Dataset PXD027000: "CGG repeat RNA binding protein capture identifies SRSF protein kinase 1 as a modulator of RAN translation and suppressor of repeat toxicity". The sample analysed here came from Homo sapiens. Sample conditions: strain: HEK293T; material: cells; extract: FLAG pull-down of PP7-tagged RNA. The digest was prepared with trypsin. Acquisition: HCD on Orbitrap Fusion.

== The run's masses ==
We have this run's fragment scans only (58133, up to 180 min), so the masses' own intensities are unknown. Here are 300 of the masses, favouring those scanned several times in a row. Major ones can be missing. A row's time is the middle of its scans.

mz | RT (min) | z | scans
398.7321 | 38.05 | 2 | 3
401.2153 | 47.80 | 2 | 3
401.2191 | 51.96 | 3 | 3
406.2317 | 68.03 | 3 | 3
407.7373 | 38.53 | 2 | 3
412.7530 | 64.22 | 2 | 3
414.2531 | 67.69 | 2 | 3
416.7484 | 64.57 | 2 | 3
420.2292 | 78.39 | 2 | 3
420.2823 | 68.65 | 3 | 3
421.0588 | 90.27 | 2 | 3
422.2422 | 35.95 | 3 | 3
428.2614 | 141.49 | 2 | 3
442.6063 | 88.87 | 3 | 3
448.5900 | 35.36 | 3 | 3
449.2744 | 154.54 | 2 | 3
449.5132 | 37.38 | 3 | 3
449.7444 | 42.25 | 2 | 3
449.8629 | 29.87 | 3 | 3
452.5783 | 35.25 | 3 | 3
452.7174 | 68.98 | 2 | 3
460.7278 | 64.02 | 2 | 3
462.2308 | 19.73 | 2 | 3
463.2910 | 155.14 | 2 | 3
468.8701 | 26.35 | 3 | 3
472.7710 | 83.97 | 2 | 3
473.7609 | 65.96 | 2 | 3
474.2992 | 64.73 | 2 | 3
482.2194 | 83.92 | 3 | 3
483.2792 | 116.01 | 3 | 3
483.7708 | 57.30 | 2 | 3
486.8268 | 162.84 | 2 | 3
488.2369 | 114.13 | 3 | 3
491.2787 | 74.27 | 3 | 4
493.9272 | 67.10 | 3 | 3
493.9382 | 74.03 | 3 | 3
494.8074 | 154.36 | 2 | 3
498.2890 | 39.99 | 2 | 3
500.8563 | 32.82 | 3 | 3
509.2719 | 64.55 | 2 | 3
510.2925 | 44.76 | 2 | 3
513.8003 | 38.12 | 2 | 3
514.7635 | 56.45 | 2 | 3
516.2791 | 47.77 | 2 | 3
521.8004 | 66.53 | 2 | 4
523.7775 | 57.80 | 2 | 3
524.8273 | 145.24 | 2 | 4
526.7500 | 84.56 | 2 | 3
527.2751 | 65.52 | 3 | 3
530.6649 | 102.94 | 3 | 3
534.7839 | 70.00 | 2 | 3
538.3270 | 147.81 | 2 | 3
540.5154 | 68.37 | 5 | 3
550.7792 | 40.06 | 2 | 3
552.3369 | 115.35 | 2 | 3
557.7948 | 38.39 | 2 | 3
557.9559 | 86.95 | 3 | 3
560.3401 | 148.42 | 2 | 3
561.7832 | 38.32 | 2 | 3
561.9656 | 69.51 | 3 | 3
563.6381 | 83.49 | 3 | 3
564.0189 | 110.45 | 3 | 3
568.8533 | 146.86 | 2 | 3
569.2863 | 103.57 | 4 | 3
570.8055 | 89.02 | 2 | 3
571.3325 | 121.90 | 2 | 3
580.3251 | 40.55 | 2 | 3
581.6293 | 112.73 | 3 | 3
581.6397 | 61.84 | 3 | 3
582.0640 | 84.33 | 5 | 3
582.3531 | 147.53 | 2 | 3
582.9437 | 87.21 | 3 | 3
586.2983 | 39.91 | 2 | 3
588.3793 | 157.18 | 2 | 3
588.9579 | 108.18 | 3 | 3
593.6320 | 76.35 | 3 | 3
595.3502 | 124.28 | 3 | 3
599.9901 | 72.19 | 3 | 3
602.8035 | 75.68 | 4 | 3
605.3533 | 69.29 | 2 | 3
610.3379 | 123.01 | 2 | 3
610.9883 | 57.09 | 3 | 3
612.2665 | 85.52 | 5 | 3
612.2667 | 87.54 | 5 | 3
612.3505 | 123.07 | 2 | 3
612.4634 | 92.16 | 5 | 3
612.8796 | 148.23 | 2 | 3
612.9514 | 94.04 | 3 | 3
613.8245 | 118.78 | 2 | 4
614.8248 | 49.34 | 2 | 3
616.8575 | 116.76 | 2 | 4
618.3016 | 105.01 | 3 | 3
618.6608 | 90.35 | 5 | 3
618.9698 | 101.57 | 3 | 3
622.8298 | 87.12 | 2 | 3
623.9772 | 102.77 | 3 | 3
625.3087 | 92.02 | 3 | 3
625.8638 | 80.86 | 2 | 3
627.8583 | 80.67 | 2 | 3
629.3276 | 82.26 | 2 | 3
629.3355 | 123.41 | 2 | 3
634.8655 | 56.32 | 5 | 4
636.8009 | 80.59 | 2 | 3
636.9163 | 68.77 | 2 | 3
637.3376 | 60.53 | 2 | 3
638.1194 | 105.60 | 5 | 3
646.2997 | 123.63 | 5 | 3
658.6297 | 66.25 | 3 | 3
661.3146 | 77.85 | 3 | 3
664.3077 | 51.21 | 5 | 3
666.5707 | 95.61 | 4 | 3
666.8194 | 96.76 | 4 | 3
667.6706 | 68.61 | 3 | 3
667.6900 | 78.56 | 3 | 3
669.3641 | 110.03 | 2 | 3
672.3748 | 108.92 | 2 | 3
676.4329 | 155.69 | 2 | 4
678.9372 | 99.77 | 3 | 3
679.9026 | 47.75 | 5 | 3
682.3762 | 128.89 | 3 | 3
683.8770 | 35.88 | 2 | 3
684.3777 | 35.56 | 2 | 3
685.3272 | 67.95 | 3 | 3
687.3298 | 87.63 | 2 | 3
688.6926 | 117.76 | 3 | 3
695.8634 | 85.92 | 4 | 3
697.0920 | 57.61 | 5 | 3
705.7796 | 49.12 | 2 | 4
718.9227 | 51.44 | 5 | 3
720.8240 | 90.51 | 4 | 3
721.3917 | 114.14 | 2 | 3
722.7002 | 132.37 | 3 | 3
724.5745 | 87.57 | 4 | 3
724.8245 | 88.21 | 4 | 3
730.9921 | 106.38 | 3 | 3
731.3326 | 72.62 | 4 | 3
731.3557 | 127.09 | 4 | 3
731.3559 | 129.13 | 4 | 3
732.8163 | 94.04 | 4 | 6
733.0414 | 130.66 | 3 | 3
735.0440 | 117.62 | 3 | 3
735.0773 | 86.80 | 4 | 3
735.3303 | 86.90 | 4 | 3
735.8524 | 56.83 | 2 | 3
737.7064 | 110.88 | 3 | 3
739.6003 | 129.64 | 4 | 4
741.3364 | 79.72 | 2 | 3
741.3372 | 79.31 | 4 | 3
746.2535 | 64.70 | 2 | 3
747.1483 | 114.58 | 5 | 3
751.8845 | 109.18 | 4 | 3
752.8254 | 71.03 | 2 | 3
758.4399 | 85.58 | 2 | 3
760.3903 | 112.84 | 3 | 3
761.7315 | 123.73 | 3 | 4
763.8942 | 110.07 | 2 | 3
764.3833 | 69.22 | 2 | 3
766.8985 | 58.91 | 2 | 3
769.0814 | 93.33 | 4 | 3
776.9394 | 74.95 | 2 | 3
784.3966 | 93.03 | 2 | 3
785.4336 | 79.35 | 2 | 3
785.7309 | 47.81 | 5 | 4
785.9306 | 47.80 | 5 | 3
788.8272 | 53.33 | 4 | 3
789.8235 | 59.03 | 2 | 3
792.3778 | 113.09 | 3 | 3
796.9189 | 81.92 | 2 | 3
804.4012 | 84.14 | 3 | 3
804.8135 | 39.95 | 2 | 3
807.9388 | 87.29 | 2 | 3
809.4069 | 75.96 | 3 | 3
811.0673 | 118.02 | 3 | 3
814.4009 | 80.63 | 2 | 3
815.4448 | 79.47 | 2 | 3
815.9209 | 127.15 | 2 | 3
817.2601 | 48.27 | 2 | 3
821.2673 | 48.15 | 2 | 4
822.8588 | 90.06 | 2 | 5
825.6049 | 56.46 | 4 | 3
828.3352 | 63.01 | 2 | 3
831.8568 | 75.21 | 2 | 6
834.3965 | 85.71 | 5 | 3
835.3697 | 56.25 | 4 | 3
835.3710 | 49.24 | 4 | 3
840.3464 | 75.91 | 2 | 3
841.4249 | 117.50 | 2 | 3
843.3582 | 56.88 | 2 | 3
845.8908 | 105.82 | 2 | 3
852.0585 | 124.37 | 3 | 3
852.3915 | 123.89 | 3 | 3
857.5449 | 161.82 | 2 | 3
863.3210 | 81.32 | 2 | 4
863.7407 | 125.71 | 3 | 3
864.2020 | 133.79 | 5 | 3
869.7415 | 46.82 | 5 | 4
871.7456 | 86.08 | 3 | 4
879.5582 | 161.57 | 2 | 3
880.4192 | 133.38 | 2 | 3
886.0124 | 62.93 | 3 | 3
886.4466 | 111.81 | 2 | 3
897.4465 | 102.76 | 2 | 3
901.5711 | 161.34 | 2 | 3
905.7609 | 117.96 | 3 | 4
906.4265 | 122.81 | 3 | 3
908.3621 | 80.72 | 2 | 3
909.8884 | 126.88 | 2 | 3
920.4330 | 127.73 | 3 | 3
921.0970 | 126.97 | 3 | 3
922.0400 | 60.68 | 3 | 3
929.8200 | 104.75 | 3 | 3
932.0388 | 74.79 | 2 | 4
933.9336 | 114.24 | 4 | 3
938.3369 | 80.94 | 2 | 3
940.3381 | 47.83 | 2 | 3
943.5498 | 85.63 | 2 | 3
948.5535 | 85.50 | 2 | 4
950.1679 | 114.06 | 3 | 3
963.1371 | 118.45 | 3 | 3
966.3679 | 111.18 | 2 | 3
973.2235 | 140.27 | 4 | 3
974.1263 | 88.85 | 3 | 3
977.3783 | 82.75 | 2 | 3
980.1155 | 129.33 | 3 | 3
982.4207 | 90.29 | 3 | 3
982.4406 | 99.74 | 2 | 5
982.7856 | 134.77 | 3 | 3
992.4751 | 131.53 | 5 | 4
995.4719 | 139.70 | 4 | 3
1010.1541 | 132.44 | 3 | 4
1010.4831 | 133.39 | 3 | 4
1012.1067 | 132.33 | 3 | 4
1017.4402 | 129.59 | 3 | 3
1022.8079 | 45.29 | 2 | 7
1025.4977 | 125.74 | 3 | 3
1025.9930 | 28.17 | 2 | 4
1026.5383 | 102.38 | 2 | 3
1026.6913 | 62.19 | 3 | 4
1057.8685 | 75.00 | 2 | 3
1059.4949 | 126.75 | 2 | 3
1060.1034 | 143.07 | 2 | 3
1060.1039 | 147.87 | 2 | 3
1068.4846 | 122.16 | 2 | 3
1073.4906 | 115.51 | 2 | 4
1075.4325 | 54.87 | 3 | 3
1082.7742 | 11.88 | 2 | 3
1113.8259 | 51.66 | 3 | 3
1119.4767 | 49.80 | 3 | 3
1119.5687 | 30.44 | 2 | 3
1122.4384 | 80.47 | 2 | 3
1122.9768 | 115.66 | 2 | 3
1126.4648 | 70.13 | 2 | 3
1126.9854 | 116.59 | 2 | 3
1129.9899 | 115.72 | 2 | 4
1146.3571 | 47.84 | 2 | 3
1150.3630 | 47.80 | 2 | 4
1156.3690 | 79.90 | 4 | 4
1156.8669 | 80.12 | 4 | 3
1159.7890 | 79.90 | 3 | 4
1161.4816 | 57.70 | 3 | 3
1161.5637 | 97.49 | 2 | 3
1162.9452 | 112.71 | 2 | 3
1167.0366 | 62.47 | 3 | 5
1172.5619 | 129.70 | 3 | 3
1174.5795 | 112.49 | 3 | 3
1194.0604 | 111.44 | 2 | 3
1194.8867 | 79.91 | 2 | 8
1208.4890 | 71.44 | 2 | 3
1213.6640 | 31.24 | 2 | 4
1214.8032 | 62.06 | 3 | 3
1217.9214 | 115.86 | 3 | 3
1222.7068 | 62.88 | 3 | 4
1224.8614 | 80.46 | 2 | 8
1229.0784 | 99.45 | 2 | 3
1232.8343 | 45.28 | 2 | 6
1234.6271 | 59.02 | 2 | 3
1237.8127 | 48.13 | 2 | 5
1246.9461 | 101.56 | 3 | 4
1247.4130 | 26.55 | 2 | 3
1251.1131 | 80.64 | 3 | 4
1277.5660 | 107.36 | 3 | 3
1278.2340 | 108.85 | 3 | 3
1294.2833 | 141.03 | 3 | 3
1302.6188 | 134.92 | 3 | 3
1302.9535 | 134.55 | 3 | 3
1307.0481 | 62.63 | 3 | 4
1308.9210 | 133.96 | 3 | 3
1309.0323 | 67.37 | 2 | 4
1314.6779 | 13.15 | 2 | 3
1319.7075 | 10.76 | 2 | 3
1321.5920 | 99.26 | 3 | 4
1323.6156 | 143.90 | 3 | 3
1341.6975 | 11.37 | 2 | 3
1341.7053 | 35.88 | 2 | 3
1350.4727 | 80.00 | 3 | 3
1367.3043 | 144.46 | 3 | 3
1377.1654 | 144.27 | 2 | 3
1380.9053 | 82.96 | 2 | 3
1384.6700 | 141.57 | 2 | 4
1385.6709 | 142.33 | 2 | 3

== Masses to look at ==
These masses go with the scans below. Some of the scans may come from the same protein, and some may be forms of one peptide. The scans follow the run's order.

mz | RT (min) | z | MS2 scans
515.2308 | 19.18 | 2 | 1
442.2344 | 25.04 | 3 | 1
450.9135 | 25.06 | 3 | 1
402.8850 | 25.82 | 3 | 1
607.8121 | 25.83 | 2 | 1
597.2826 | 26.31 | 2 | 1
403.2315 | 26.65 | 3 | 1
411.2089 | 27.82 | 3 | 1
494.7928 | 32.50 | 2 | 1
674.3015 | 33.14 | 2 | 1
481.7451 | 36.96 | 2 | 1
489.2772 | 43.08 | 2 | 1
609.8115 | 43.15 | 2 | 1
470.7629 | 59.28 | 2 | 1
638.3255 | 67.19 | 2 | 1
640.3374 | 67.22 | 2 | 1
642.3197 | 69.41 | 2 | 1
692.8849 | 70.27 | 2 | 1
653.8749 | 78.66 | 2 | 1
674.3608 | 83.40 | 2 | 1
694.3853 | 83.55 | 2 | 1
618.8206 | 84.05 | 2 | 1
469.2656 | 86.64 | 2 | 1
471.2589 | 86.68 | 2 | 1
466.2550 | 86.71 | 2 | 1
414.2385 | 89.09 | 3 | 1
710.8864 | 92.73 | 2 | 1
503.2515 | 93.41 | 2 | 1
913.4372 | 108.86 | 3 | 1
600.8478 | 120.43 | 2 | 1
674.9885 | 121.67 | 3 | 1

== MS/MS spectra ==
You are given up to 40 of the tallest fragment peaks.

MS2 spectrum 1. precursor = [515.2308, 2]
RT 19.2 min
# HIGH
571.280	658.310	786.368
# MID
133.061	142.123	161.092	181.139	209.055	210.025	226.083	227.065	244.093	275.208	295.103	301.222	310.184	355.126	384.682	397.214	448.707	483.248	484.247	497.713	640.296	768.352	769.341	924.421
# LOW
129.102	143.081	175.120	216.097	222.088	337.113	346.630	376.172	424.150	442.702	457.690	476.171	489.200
Marked peaks: 181.14 -> y1+ | 310.18 -> y2+ | 397.21 -> y3+ | 484.25 -> y4+ | 571.28 -> y5+ | 658.31 -> y6+ | 786.37 -> y7+ | 244.09 -> b2+ | 640.30 -> y6-H2O+ | 768.35 -> y7-H2O+ | 769.34 -> y7-NH3+ | 384.68 -> y7-H2O++ | 448.71 -> y8-H2O++ | 226.08 -> b2-H2O+ | 227.07 -> b2-NH3+ | 355.13 -> b3-NH3+ | 216.10 -> a2+
Putative IDs:
- DQQSSSSER[Label:13C(6)] (prob. 99%)
From: Serine/arginine repetitive matrix protein 2 (SRRM2, Q9UQ35)

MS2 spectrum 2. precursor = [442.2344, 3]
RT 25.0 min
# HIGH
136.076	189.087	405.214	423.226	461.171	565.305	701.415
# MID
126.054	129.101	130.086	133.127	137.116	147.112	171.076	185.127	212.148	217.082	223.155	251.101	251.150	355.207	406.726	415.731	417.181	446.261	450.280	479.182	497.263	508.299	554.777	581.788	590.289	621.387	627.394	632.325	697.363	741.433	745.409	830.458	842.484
Marked peaks: 147.11 -> y1+ | 627.39 -> y5+ | 741.43 -> y6+ | 842.48 -> y7+ | 129.10 -> y1-H2O+ | 130.09 -> y1-NH3+ | 590.29 -> y10-NH3++
Putative IDs:
- KC[Carbamidomethyl]GHTNNLRPK (prob. 90%)
From: Ubiquitin-ribosomal protein eL40 fusion protein (UBA52, P62987)

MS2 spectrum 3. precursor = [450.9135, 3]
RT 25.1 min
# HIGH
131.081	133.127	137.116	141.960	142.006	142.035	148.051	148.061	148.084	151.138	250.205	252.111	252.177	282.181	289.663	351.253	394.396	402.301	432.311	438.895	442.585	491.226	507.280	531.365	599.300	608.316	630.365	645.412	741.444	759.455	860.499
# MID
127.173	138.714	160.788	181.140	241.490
Marked peaks: 252.18 -> y2+ | 531.37 -> y4+ | 645.41 -> y5+ | 759.46 -> y6+ | 860.50 -> y7+ | 491.23 -> b4+ | 137.12 -> y1-H2O+ | 599.30 -> y10-NH3++
Putative IDs:
- K[Label:13C(6)15N(2)]C[Carbamidomethyl]GHTNNLR[Label:13C(6)15N(4)]PK[Label:13C(6)15N(2)] (prob. 99%)
From: Ubiquitin-ribosomal protein eL40 fusion protein (UBA52, P62987)

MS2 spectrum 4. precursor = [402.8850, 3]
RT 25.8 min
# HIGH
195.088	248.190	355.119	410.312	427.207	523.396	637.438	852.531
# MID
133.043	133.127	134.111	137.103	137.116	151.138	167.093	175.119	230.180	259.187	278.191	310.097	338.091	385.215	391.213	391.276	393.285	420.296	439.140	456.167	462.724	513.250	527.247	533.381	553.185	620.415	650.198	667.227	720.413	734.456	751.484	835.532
Marked peaks: 151.14 -> y1+ | 248.19 -> y2+ | 410.31 -> y3+ | 523.40 -> y4+ | 637.44 -> y5+ | 751.48 -> y6+ | 852.53 -> y7+ | 355.12 -> b3+ | 456.17 -> b4+ | 133.13 -> y1-H2O+ | 134.11 -> y1-NH3+ | 230.18 -> y2-H2O+ | 393.29 -> y3-NH3+ | 620.42 -> y5-NH3+ | 734.46 -> y6-NH3+ | 553.19 -> b5-NH3+ | 667.23 -> b6-NH3+ | 133.04 -> a1+ | 167.09 -> int(GH-CO) | 195.09 -> int(GH)
Putative IDs:
- C[Carbamidomethyl]GHTNNLR[Label:13C(6)]PK[Label:2H(4)] (prob. 99%)
From: Ubiquitin-ribosomal protein eL40 fusion protein (UBA52, P62987)

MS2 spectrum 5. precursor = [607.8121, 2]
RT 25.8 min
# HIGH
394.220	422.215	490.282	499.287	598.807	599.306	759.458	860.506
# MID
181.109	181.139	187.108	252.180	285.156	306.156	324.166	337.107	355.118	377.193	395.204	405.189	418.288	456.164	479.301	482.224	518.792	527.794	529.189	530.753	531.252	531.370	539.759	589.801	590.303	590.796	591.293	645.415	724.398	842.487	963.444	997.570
Relative to scan 3, the neutral mass is about 136.11 Da lighter. Shared peaks include scan 3's y2+, y4+, y5+, y6+ and y7+. Shifted by that mass: scan 3's b4+ to 355.12 (b3+ here).
Marked peaks: 252.18 -> y2+ | 418.29 -> y3+ | 531.37 -> y4+ | 645.42 -> y5+ | 759.46 -> y6+ | 860.51 -> y7+ | 997.57 -> y8+ | 499.29 -> y8++ | 527.79 -> y9++ | 355.12 -> b3+ | 456.16 -> b4+ | 963.44 -> b8+ | 482.22 -> b8++ | 530.75 -> b9++ | 842.49 -> y7-H2O+ | 490.28 -> y8-H2O++ | 518.79 -> y9-H2O++ | 337.11 -> b3-H2O+ | 598.81 -> precursor-H2O++
Putative IDs:
- C[Carbamidomethyl]GHTNNLR[Label:13C(6)15N(4)]PK[Label:13C(6)15N(2)] (prob. 99%)
From: Ubiquitin-ribosomal protein eL40 fusion protein (UBA52, P62987)

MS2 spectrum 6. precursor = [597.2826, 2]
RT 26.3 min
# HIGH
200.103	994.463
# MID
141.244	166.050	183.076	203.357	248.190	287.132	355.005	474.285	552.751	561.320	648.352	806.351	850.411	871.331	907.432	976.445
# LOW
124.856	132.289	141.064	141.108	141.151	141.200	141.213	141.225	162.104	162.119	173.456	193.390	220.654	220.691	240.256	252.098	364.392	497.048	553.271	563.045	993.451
Marked peaks: 248.19 -> y2+ | 474.29 -> y4+ | 561.32 -> y5+ | 648.35 -> y6+ | 850.41 -> y8+ | 907.43 -> y9+ | 994.46 -> y10+ | 200.10 -> b2+ | 287.13 -> b3+ | 976.45 -> y10-H2O+ | 552.75 -> y11-H2O++ | 183.08 -> b2-NH3+
Putative IDs:
- AQSGSDSSPEPK[Label:2H(4)] (prob. 99%)
From: Serine/arginine repetitive matrix protein 2 (SRRM2, Q9UQ35)

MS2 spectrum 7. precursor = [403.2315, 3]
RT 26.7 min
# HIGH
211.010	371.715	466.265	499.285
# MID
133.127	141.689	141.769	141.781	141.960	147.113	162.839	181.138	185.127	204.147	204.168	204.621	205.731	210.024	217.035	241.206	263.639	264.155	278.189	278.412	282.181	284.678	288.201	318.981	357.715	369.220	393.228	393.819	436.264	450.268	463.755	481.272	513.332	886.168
Marked peaks: 185.13 -> y1+ | 282.18 -> y2+ | 466.27 -> y4+ | 371.72 -> b6++ | 463.76 -> b8++
Putative IDs:
- R[Label:13C(6)15N(4)]R[Label:13C(6)15N(4)]PSPQPSPR[Label:13C(6)15N(4)] (prob. 30%)
- other (prob. 70%)
From: Serine/arginine repetitive matrix protein 2 (SRRM2, Q9UQ35), if the peptide is right

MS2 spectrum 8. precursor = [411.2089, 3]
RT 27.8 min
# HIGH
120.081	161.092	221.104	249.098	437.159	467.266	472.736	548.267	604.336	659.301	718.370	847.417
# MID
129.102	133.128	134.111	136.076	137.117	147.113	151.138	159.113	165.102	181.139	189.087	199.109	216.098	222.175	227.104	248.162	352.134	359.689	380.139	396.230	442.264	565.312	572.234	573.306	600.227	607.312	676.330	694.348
Marked peaks: 181.14 -> y1+ | 396.23 -> y3+ | 467.27 -> y4+ | 718.37 -> y6+ | 359.69 -> y6++ | 847.42 -> y7+ | 472.74 -> y8++ | 189.09 -> b2+ | 161.09 -> a2+
Putative IDs:
- TSVPENHAQSR[Label:13C(6)] (prob. 99%)
From: Serine/arginine repetitive matrix protein 2 (SRRM2, Q9UQ35)

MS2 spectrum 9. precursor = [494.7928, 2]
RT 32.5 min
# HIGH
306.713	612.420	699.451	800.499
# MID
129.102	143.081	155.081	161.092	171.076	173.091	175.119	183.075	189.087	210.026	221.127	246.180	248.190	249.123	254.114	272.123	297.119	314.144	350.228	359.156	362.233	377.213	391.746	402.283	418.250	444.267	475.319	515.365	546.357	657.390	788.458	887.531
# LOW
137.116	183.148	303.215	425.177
Marked peaks: -
Putative IDs: not identified

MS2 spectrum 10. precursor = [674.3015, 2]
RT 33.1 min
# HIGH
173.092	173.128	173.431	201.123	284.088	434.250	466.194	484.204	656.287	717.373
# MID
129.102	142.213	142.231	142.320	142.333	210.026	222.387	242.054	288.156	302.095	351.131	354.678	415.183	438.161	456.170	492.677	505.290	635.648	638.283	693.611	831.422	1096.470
Marked peaks: 434.25 -> y4+ | 505.29 -> y5+ | 717.37 -> y7+ | 831.42 -> y8+ | 302.10 -> b3+ | 284.09 -> b3-H2O+
Putative IDs:
- DADSQNPDAPEGK[Label:2H(4)] (prob. 85%)
- other (prob. 15%)
From: Coatomer subunit alpha (COPA, P53621)

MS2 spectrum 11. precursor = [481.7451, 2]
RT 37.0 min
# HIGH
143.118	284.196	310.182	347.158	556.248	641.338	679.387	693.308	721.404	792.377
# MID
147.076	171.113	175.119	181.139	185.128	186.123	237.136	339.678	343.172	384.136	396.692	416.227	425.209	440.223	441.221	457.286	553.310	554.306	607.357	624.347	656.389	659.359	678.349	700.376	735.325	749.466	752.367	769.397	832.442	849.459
Marked peaks: 181.14 -> y1+ | 310.18 -> y2+ | 425.21 -> y3+ | 556.25 -> y4+ | 693.31 -> y5+ | 347.16 -> y5++ | 792.38 -> y6+ | 396.69 -> y6++ | 171.11 -> b2+ | 143.12 -> a2+ | 237.14 -> int(VH) | 384.14 -> int(HMD)
Putative IDs:
- AVVHMDER[Label:13C(6)] (prob. 99%)
From: ATP-dependent DNA/RNA helicase DHX36 (DHX36, Q9H2U1)

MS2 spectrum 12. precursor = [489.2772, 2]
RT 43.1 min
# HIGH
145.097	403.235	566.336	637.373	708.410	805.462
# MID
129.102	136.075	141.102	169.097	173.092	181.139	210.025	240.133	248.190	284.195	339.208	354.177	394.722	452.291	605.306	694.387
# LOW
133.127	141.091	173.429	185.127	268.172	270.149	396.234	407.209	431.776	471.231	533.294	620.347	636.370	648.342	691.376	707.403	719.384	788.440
Marked peaks: 181.14 -> y1+ | 268.17 -> y2+ | 339.21 -> y3+ | 452.29 -> y4+ | 566.34 -> y5+ | 637.37 -> y6+ | 708.41 -> y7+ | 805.46 -> y8+ | 403.24 -> y8++ | 173.09 -> b2+ | 620.35 -> y6-NH3+ | 788.44 -> y8-NH3+ | 394.72 -> y8-NH3++ | 145.10 -> a2+ | 141.10 -> int(AP-CO) | 169.10 -> int(AP) | 185.13 -> int(LA) | 240.13 -> int(APA) | 354.18 -> int(PAAN)
Putative IDs:
- TAPAANLASR[Label:13C(6)] (prob. 99%)
From: Serine/arginine repetitive matrix protein 2 (SRRM2, Q9UQ35)

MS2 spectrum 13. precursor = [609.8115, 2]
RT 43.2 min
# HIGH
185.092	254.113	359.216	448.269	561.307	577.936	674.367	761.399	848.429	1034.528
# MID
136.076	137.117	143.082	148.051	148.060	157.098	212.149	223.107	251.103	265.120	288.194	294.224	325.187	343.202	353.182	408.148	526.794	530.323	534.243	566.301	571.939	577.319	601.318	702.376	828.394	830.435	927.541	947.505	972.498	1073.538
Marked peaks: 448.27 -> y4+ | 577.32 -> y5+ | 674.37 -> y6+ | 761.40 -> y7+ | 848.43 -> y8+ | 947.51 -> y9+ | 1034.53 -> y10+ | 566.30 -> y11++ | 185.09 -> b2+ | 830.44 -> y8-H2O+ | 254.11 -> b3-H2O+ | 353.18 -> b4-H2O+ | 157.10 -> a2+
Putative IDs:
- SPSVSSPEPAEK[Label:2H(4)] (prob. 99%)
From: Serine/arginine repetitive matrix protein 2 (SRRM2, Q9UQ35)

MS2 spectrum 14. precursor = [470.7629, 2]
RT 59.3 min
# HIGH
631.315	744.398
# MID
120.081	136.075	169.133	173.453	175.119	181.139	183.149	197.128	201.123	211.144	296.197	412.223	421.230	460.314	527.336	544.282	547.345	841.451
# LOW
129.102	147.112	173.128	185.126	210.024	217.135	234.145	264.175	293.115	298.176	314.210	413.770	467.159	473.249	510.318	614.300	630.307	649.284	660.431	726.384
Marked peaks: 181.14 -> y1+ | 473.25 -> y3+ | 544.28 -> y4+ | 631.32 -> y5+ | 744.40 -> y6+ | 841.45 -> y7+ | 421.23 -> y7++ | 197.13 -> b2+ | 726.38 -> y6-H2O+ | 412.22 -> y7-H2O++ | 169.13 -> a2+ | 173.13 -> int(LS-CO) | 183.15 -> int(PL-CO) | 201.12 -> int(LS) | 211.14 -> int(PL) | 293.12 -> int(YE) | 298.18 -> int(PLS) | 136.08 -> imm(Y)
Putative IDs:
- VPLSAYER[Label:13C(6)] (prob. 99%)
From: Serine/arginine repetitive matrix protein 2 (SRRM2, Q9UQ35)

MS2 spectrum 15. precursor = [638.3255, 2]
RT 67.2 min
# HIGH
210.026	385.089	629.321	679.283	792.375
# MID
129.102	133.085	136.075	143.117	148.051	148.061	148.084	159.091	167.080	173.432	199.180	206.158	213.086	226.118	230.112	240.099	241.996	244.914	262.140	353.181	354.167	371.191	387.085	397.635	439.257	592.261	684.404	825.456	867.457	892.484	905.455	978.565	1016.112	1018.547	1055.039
Marked peaks: 262.14 -> y2+ | 592.26 -> y5+ | 679.28 -> y6+ | 792.38 -> y7+ | 905.46 -> y8+ | 1018.55 -> y9+ | 371.19 -> b3+ | 684.40 -> b6+ | 129.10 -> y1-H2O+ | 240.10 -> b2-H2O+ | 353.18 -> b3-H2O+ | 354.17 -> b3-NH3+ | 867.46 -> b8-H2O+ | 230.11 -> a2+ | 629.32 -> precursor-H2O++
Putative IDs:
- QELILSNSEDK (prob. 99%)
From: Coatomer subunit alpha (COPA, P53621)

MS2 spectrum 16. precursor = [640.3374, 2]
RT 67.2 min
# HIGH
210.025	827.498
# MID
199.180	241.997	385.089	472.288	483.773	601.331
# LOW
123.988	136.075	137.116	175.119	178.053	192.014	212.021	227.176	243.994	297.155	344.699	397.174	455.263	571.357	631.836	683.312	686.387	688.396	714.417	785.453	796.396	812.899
Marked peaks: 683.31 -> y6+ | 796.40 -> y7+ | 631.84 -> precursor-NH3++
Putative IDs:
- QELILSNSEDK[Label:2H(4)] (prob. 60%)
- other (prob. 40%)
From: Coatomer subunit alpha (COPA, P53621), if the peptide is right

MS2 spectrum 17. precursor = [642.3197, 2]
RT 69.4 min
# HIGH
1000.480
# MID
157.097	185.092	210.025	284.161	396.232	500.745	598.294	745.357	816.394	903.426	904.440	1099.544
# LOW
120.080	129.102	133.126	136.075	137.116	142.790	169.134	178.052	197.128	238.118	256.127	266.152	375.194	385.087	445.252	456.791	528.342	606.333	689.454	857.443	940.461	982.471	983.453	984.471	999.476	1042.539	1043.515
Marked peaks: 396.23 -> y3+ | 598.29 -> y5+ | 745.36 -> y6+ | 816.39 -> y7+ | 903.43 -> y8+ | 1000.48 -> y9+ | 500.75 -> y9++ | 1099.54 -> y10+ | 185.09 -> b2+ | 284.16 -> b3+ | 982.47 -> y9-H2O+ | 983.45 -> y9-NH3+ | 266.15 -> b3-H2O+ | 157.10 -> a2+ | 169.13 -> int(PV-CO) | 197.13 -> int(PV) | 238.12 -> int(PSA-H2O) | 256.13 -> int(PSA) | 120.08 -> imm(F)
Putative IDs:
- SPVPSAFSDQSR[Label:13C(6)] (prob. 99%)
From: Serine/arginine repetitive matrix protein 2 (SRRM2, Q9UQ35)

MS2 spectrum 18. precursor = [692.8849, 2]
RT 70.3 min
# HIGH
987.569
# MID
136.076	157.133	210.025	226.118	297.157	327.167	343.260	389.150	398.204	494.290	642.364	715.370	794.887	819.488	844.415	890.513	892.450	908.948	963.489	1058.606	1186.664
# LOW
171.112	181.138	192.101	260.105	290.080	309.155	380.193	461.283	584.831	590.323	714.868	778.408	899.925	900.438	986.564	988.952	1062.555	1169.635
Marked peaks: 181.14 -> y1+ | 819.49 -> y8+ | 890.51 -> y9+ | 987.57 -> y10+ | 494.29 -> y10++ | 1058.61 -> y11+ | 1186.66 -> y12+ | 642.36 -> y13++ | 327.17 -> b3+ | 398.20 -> b4+ | 1169.64 -> y12-NH3+ | 584.83 -> y12-H2O++ | 309.16 -> b3-H2O+ | 380.19 -> b4-H2O+ | 171.11 -> a2+ | 226.12 -> int(PQ) | 297.16 -> int(PQA)
Putative IDs:
- TPQAPASANLVGPR[Label:13C(6)] (prob. 99%)
From: Serine/arginine repetitive matrix protein 2 (SRRM2, Q9UQ35)

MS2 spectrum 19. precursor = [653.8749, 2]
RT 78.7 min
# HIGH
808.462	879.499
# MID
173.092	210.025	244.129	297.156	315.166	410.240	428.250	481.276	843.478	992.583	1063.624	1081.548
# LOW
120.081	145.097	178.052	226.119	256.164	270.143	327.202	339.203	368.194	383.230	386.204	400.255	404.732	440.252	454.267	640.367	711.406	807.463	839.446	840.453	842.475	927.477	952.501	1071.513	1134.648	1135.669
Marked peaks: 339.20 -> y3+ | 440.25 -> y4+ | 640.37 -> y6+ | 711.41 -> y7+ | 808.46 -> y8+ | 404.73 -> y8++ | 879.50 -> y9+ | 992.58 -> y10+ | 1063.62 -> y11+ | 1134.65 -> y12+ | 173.09 -> b2+ | 244.13 -> b3+ | 315.17 -> b4+ | 428.25 -> b5+ | 226.12 -> b3-H2O+ | 297.16 -> b4-H2O+ | 410.24 -> b5-H2O+ | 481.28 -> b6-H2O+ | 145.10 -> a2+ | 400.26 -> a5+ | 256.16 -> int(AAL) | 327.20 -> int(AAAL)
Putative IDs:
- TAAALAPASLTSAR[Label:13C(6)] (prob. 99%)
From: Serine/arginine repetitive matrix protein 2 (SRRM2, Q9UQ35)

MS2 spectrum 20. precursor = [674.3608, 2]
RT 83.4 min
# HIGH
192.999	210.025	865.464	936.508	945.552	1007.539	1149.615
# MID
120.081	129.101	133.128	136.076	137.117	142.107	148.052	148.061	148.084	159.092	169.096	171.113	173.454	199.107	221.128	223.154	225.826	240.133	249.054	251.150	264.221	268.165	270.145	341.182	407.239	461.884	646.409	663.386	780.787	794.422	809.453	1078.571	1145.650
Marked peaks: 663.39 -> y6+ | 794.42 -> y7+ | 865.46 -> y8+ | 936.51 -> y9+ | 1007.54 -> y10+ | 1078.57 -> y11+ | 1149.62 -> y12+ | 199.11 -> b2+ | 270.15 -> b3+ | 341.18 -> b4+ | 171.11 -> a2+ | 240.13 -> int(PAA)
Putative IDs:
- TPAAAAAMNLASPR[Label:13C(6)] (prob. 99%)
From: Serine/arginine repetitive matrix protein 2 (SRRM2, Q9UQ35)

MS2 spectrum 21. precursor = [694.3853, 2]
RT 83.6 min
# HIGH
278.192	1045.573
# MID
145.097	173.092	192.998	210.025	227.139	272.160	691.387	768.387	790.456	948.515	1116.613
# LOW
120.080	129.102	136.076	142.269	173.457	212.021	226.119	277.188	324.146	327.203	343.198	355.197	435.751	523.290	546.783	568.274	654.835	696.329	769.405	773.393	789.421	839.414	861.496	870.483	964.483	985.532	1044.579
Marked peaks: 278.19 -> y2+ | 691.39 -> y6+ | 790.46 -> y7+ | 861.50 -> y8+ | 948.52 -> y9+ | 1045.57 -> y10+ | 523.29 -> y10++ | 1116.61 -> y11+ | 173.09 -> b2+ | 272.16 -> b3+ | 343.20 -> b4+ | 145.10 -> a2+ | 327.20 -> int(VNL) | 355.20 -> int(VAPS)
Putative IDs:
- TAVAPSAVNLADPR[Label:13C(6)] (prob. 99%)
From: Serine/arginine repetitive matrix protein 2 (SRRM2, Q9UQ35)

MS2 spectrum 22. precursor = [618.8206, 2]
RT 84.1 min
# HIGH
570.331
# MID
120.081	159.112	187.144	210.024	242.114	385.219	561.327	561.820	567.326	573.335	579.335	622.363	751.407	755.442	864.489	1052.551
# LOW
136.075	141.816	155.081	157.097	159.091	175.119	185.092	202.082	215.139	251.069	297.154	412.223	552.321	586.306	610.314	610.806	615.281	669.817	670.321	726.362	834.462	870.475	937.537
Marked peaks: 412.22 -> y4+ | 622.36 -> y6+ | 751.41 -> y7+ | 864.49 -> y8+ | 1052.55 -> y10+ | 185.09 -> b2+ | 242.11 -> b3+ | 615.28 -> b6+ | 157.10 -> a2+ | 610.31 -> precursor-NH3++
Putative IDs:
- SPGMLEPLGSSR[Label:13C(6)] (prob. 99%)
From: Serine/arginine repetitive matrix protein 2 (SRRM2, Q9UQ35)

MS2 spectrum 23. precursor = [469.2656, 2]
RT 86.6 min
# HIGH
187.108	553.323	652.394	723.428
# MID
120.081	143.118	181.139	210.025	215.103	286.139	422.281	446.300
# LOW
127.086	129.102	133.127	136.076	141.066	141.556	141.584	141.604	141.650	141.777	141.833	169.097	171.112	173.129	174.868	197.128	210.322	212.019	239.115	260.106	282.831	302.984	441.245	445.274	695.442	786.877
Marked peaks: 181.14 -> y1+ | 422.28 -> y3+ | 553.32 -> y4+ | 652.39 -> y5+ | 723.43 -> y6+ | 215.10 -> b2+ | 286.14 -> b3+ | 187.11 -> a2+ | 143.12 -> int(VA-CO) | 171.11 -> int(VA) | 260.11 -> int(MQ)
Putative IDs:
- DVAVMQLR[Label:13C(6)] (prob. 99%)
From: Coatomer subunit alpha (COPA, P53621)

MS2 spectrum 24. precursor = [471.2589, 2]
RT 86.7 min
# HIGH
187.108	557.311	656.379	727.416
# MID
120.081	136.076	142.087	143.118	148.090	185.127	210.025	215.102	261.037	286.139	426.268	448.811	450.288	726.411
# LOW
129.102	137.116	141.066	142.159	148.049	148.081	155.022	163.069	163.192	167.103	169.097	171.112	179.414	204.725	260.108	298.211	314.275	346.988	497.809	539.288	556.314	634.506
Against scan 23, the neutral mass is about 3.99 Da heavier. The peaks in common include that scan's b2+ and b3+. Shifted by that mass: that scan's y1+ to 185.13, y3+ to 426.27, y4+ to 557.31, y5+ to 656.38, y6+ to 727.42.
Marked peaks: 185.13 -> y1+ | 298.21 -> y2+ | 426.27 -> y3+ | 557.31 -> y4+ | 656.38 -> y5+ | 727.42 -> y6+ | 215.10 -> b2+ | 286.14 -> b3+ | 187.11 -> a2+ | 143.12 -> int(VA-CO) | 171.11 -> int(VA) | 260.11 -> int(MQ)
Putative IDs:
- DVAVMQLR[Label:13C(6)15N(4)] (prob. 99%)
From: Coatomer subunit alpha (COPA, P53621)

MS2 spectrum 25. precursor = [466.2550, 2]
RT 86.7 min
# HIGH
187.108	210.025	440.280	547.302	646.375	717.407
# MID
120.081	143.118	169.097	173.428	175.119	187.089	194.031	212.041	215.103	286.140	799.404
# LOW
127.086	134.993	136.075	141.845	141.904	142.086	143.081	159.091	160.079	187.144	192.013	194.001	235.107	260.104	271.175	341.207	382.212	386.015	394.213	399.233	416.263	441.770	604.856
Against scan 23, this peptide measures about 6.02 Da lighter. Shared peaks include scan 23's b2+ and b3+. Moved by the same mass: scan 23's y1+ to 175.12, y3+ to 416.26, y4+ to 547.30, y5+ to 646.38, y6+ to 717.41.
Marked peaks: 175.12 -> y1+ | 416.26 -> y3+ | 547.30 -> y4+ | 646.38 -> y5+ | 717.41 -> y6+ | 215.10 -> b2+ | 286.14 -> b3+ | 271.18 -> y2-NH3+ | 399.23 -> y3-NH3+ | 187.11 -> a2+
Putative IDs:
- DVAVMQLR (prob. 95%)
From: Coatomer subunit alpha (COPA, P53621)

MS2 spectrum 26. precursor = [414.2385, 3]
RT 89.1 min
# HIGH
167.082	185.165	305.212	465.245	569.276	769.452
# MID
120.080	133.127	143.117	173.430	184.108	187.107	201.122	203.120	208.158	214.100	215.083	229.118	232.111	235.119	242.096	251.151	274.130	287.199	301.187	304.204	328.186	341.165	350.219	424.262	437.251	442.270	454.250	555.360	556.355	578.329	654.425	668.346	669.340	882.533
Marked peaks: 208.16 -> y2+ | 305.21 -> y3+ | 442.27 -> y4+ | 555.36 -> y5+ | 654.43 -> y6+ | 769.45 -> y7+ | 882.53 -> y8+ | 133.13 -> y1-H2O+ | 287.20 -> y3-H2O+ | 424.26 -> y4-H2O+ | 242.10 -> b2-H2O+ | 341.17 -> b3-H2O+ | 454.25 -> b4-H2O+ | 569.28 -> b5-H2O+ | 668.35 -> b6-H2O+ | 669.34 -> b6-NH3+ | 232.11 -> a2+ | 201.12 -> int(ID-CO) | 229.12 -> int(ID) | 235.12 -> int(HP) | 251.15 -> int(LH) | 328.19 -> int(VID) | 350.22 -> int(VLH) | 465.25 -> int(DVLH)
Putative IDs:
- QMVIDVLHPGK[Label:2H(4)] (prob. 99%)
From: Small ribosomal subunit protein eS24 (RPS24, P62847)

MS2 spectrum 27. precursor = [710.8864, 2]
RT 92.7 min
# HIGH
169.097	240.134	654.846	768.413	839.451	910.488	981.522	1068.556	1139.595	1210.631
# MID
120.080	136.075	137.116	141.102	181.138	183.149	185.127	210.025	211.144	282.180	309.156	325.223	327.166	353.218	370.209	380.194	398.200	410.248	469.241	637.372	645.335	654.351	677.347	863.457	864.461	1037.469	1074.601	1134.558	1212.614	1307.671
Marked peaks: 181.14 -> y1+ | 410.25 -> y4+ | 637.37 -> y6+ | 768.41 -> y7+ | 839.45 -> y8+ | 910.49 -> y9+ | 981.52 -> y10+ | 1068.56 -> y11+ | 1139.60 -> y12+ | 1210.63 -> y13+ | 1307.67 -> y14+ | 654.35 -> y14++ | 211.14 -> b2+ | 282.18 -> b3+ | 353.22 -> b4+ | 645.34 -> y14-H2O++ | 183.15 -> a2+ | 325.22 -> a4+ | 141.10 -> int(PA-CO) | 169.10 -> int(PA) | 185.13 -> int(LA) | 240.13 -> int(PAA) | 327.17 -> int(PAAS) | 398.20 -> int(PAASA) | 469.24 -> int(PAASAA)
Putative IDs:
- IPAASAAAMNLASAR[Label:13C(6)] (prob. 99%)
From: Serine/arginine repetitive matrix protein 2 (SRRM2, Q9UQ35)

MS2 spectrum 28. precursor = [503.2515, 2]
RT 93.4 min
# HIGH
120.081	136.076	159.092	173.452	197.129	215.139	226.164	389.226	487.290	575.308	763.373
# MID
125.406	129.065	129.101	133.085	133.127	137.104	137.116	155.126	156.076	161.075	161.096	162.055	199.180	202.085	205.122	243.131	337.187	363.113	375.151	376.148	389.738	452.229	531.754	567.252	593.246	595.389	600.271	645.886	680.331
Marked peaks: 155.13 -> y1+ | 226.16 -> y2+ | 389.23 -> y3+ | 575.31 -> y4+ | 763.37 -> y6+ | 243.13 -> b2+ | 137.12 -> y1-H2O+ | 215.14 -> a2+ | 375.15 -> int(GMW) | 136.08 -> imm(Y) | 159.09 -> imm(W)
Putative IDs:
- EIGMWYAK[Label:13C(6)15N(2)] (prob. 99%)
From: ATP-dependent DNA/RNA helicase DHX36 (DHX36, Q9H2U1)

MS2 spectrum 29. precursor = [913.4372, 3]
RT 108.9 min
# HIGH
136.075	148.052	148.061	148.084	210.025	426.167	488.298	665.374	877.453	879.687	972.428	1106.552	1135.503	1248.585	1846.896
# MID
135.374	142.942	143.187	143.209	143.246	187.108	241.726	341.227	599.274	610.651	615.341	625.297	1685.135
Marked peaks: 665.37 -> y6+ | 877.45 -> y8+ | 625.30 -> y11++ | 972.43 -> b8+ | 1135.50 -> b9+ | 1248.59 -> b10+ | 136.08 -> imm(Y)
Putative IDs:
- SYIDR[Label:13C(6)]DSEYLLQENEPDGTLDQK[Label:2H(4)] (prob. 90%)
From: ATP-dependent DNA/RNA helicase DHX36 (DHX36, Q9H2U1)

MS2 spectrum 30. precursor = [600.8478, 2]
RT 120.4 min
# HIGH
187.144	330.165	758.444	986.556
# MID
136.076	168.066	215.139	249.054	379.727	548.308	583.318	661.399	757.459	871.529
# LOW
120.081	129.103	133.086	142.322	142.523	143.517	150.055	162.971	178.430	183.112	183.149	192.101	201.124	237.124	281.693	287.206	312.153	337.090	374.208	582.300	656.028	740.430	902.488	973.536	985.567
Marked peaks: 548.31 -> y4+ | 758.44 -> y6+ | 379.73 -> y6++ | 871.53 -> y7+ | 986.56 -> y8+ | 215.14 -> b2+ | 330.17 -> b3+ | 740.43 -> y6-H2O+ | 312.15 -> b3-H2O+ | 187.14 -> a2+ | 183.11 -> int(VT-H2O) | 201.12 -> int(VT) | 374.21 -> int(PIY) | 136.08 -> imm(Y)
Putative IDs:
- TLDLPIYVTR[Label:13C(6)15N(4)] (prob. 99%)
From: Coatomer subunit alpha (COPA, P53621)

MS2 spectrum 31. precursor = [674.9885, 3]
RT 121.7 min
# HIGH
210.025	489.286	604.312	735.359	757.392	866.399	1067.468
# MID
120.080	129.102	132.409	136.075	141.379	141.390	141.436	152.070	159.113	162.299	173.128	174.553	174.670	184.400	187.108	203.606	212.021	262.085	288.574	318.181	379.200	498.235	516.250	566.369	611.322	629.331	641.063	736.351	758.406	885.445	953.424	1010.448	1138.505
Marked peaks: 489.29 -> y5+ | 604.31 -> y6+ | 735.36 -> y7+ | 866.40 -> y8+ | 953.42 -> y9+ | 1010.45 -> y10+ | 1067.47 -> y11+ | 1138.51 -> y12+ | 516.25 -> b5+ | 629.33 -> b6+ | 757.39 -> b7+ | 885.45 -> b8+ | 498.24 -> b5-H2O+ | 611.32 -> b6-H2O+ | 159.11 -> int(SV-CO) | 187.11 -> int(SV)
Putative IDs:
- TPMSVLQQAGGSMMDGPGPR[Label:13C(6)] (prob. 99%)
From: Serine/arginine repetitive matrix protein 2 (SRRM2, Q9UQ35)

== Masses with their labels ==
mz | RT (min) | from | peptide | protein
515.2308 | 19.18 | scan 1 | DQQSSSSER[Label:13C(6)] | SRRM2
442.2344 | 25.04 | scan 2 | KC[Carbamidomethyl]GHTNNLRPK | UBA52
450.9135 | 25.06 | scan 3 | K[Label:13C(6)15N(2)]C[Carbamidomethyl]GHTNNLR[Label:13C(6)15N(4)]PK[Label:13C(6)15N(2)] | UBA52
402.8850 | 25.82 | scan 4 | C[Carbamidomethyl]GHTNNLR[Label:13C(6)]PK[Label:2H(4)] | UBA52
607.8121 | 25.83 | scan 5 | C[Carbamidomethyl]GHTNNLR[Label:13C(6)15N(4)]PK[Label:13C(6)15N(2)] | UBA52
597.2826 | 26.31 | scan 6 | AQSGSDSSPEPK[Label:2H(4)] | SRRM2
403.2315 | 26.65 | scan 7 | R[Label:13C(6)15N(4)]R[Label:13C(6)15N(4)]PSPQPSPR[Label:13C(6)15N(4)] (only a guess) | SRRM2, if the peptide is right
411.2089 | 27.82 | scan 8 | TSVPENHAQSR[Label:13C(6)] | SRRM2
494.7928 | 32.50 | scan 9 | not assigned | -
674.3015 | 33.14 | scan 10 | DADSQNPDAPEGK[Label:2H(4)] | COPA
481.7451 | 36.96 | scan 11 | AVVHMDER[Label:13C(6)] | DHX36
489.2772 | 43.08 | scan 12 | TAPAANLASR[Label:13C(6)] | SRRM2
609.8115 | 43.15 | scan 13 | SPSVSSPEPAEK[Label:2H(4)] | SRRM2
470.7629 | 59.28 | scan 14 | VPLSAYER[Label:13C(6)] | SRRM2
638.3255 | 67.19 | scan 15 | QELILSNSEDK | COPA
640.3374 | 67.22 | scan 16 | QELILSNSEDK[Label:2H(4)] (uncertain) | COPA, if the peptide is right
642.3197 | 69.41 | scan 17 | SPVPSAFSDQSR[Label:13C(6)] | SRRM2
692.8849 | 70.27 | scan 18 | TPQAPASANLVGPR[Label:13C(6)] | SRRM2
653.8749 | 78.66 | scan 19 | TAAALAPASLTSAR[Label:13C(6)] | SRRM2
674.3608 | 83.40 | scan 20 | TPAAAAAMNLASPR[Label:13C(6)] | SRRM2
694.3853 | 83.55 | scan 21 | TAVAPSAVNLADPR[Label:13C(6)] | SRRM2
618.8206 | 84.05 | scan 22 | SPGMLEPLGSSR[Label:13C(6)] | SRRM2
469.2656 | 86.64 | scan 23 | DVAVMQLR[Label:13C(6)] | COPA
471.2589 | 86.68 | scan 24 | DVAVMQLR[Label:13C(6)15N(4)] | COPA
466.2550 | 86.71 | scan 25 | DVAVMQLR | COPA
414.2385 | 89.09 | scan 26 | QMVIDVLHPGK[Label:2H(4)] | RPS24
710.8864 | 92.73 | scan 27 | IPAASAAAMNLASAR[Label:13C(6)] | SRRM2
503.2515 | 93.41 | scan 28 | EIGMWYAK[Label:13C(6)15N(2)] | DHX36
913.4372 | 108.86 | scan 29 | SYIDR[Label:13C(6)]DSEYLLQENEPDGTLDQK[Label:2H(4)] | DHX36
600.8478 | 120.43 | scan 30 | TLDLPIYVTR[Label:13C(6)15N(4)] | COPA
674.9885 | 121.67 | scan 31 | TPMSVLQQAGGSMMDGPGPR[Label:13C(6)] | SRRM2

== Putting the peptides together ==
- Scans 1, 6, 8, 12, 13, 14, 17, 18, 19, 20, 21, 22, 27 and 31: 14 peptides of Serine/arginine repetitive matrix protein 2 (SRRM2, Q9UQ35). These scans cover residues 1614-1625, 1727-1738, 2132-2163, 2170-2180, 2222-2246, 2261-2288, 2329-2342, 2357-2370, 2385-2392, 2449-2460 and 2709-2717 of its 2752 residues. Scan 7 may belong here too.
- Scans 2, 3, 4 and 5: 2 peptides of Ubiquitin-ribosomal protein eL40 fusion protein (UBA52, P62987). These scans cover residues 114-124 of its 128 residues.
- Scans 10, 15, 23, 24, 25 and 30: 4 peptides of Coatomer subunit alpha (COPA, P53621). These scans cover residues 261-271, 351-358, 399-411 and 563-572 of its 1224 residues. Scan 16 may belong here too.
- Scans 11, 28 and 29: 3 peptides of ATP-dependent DNA/RNA helicase DHX36 (DHX36, Q9H2U1). These scans cover residues 61-68, 83-90 and 161-183 of its 1008 residues.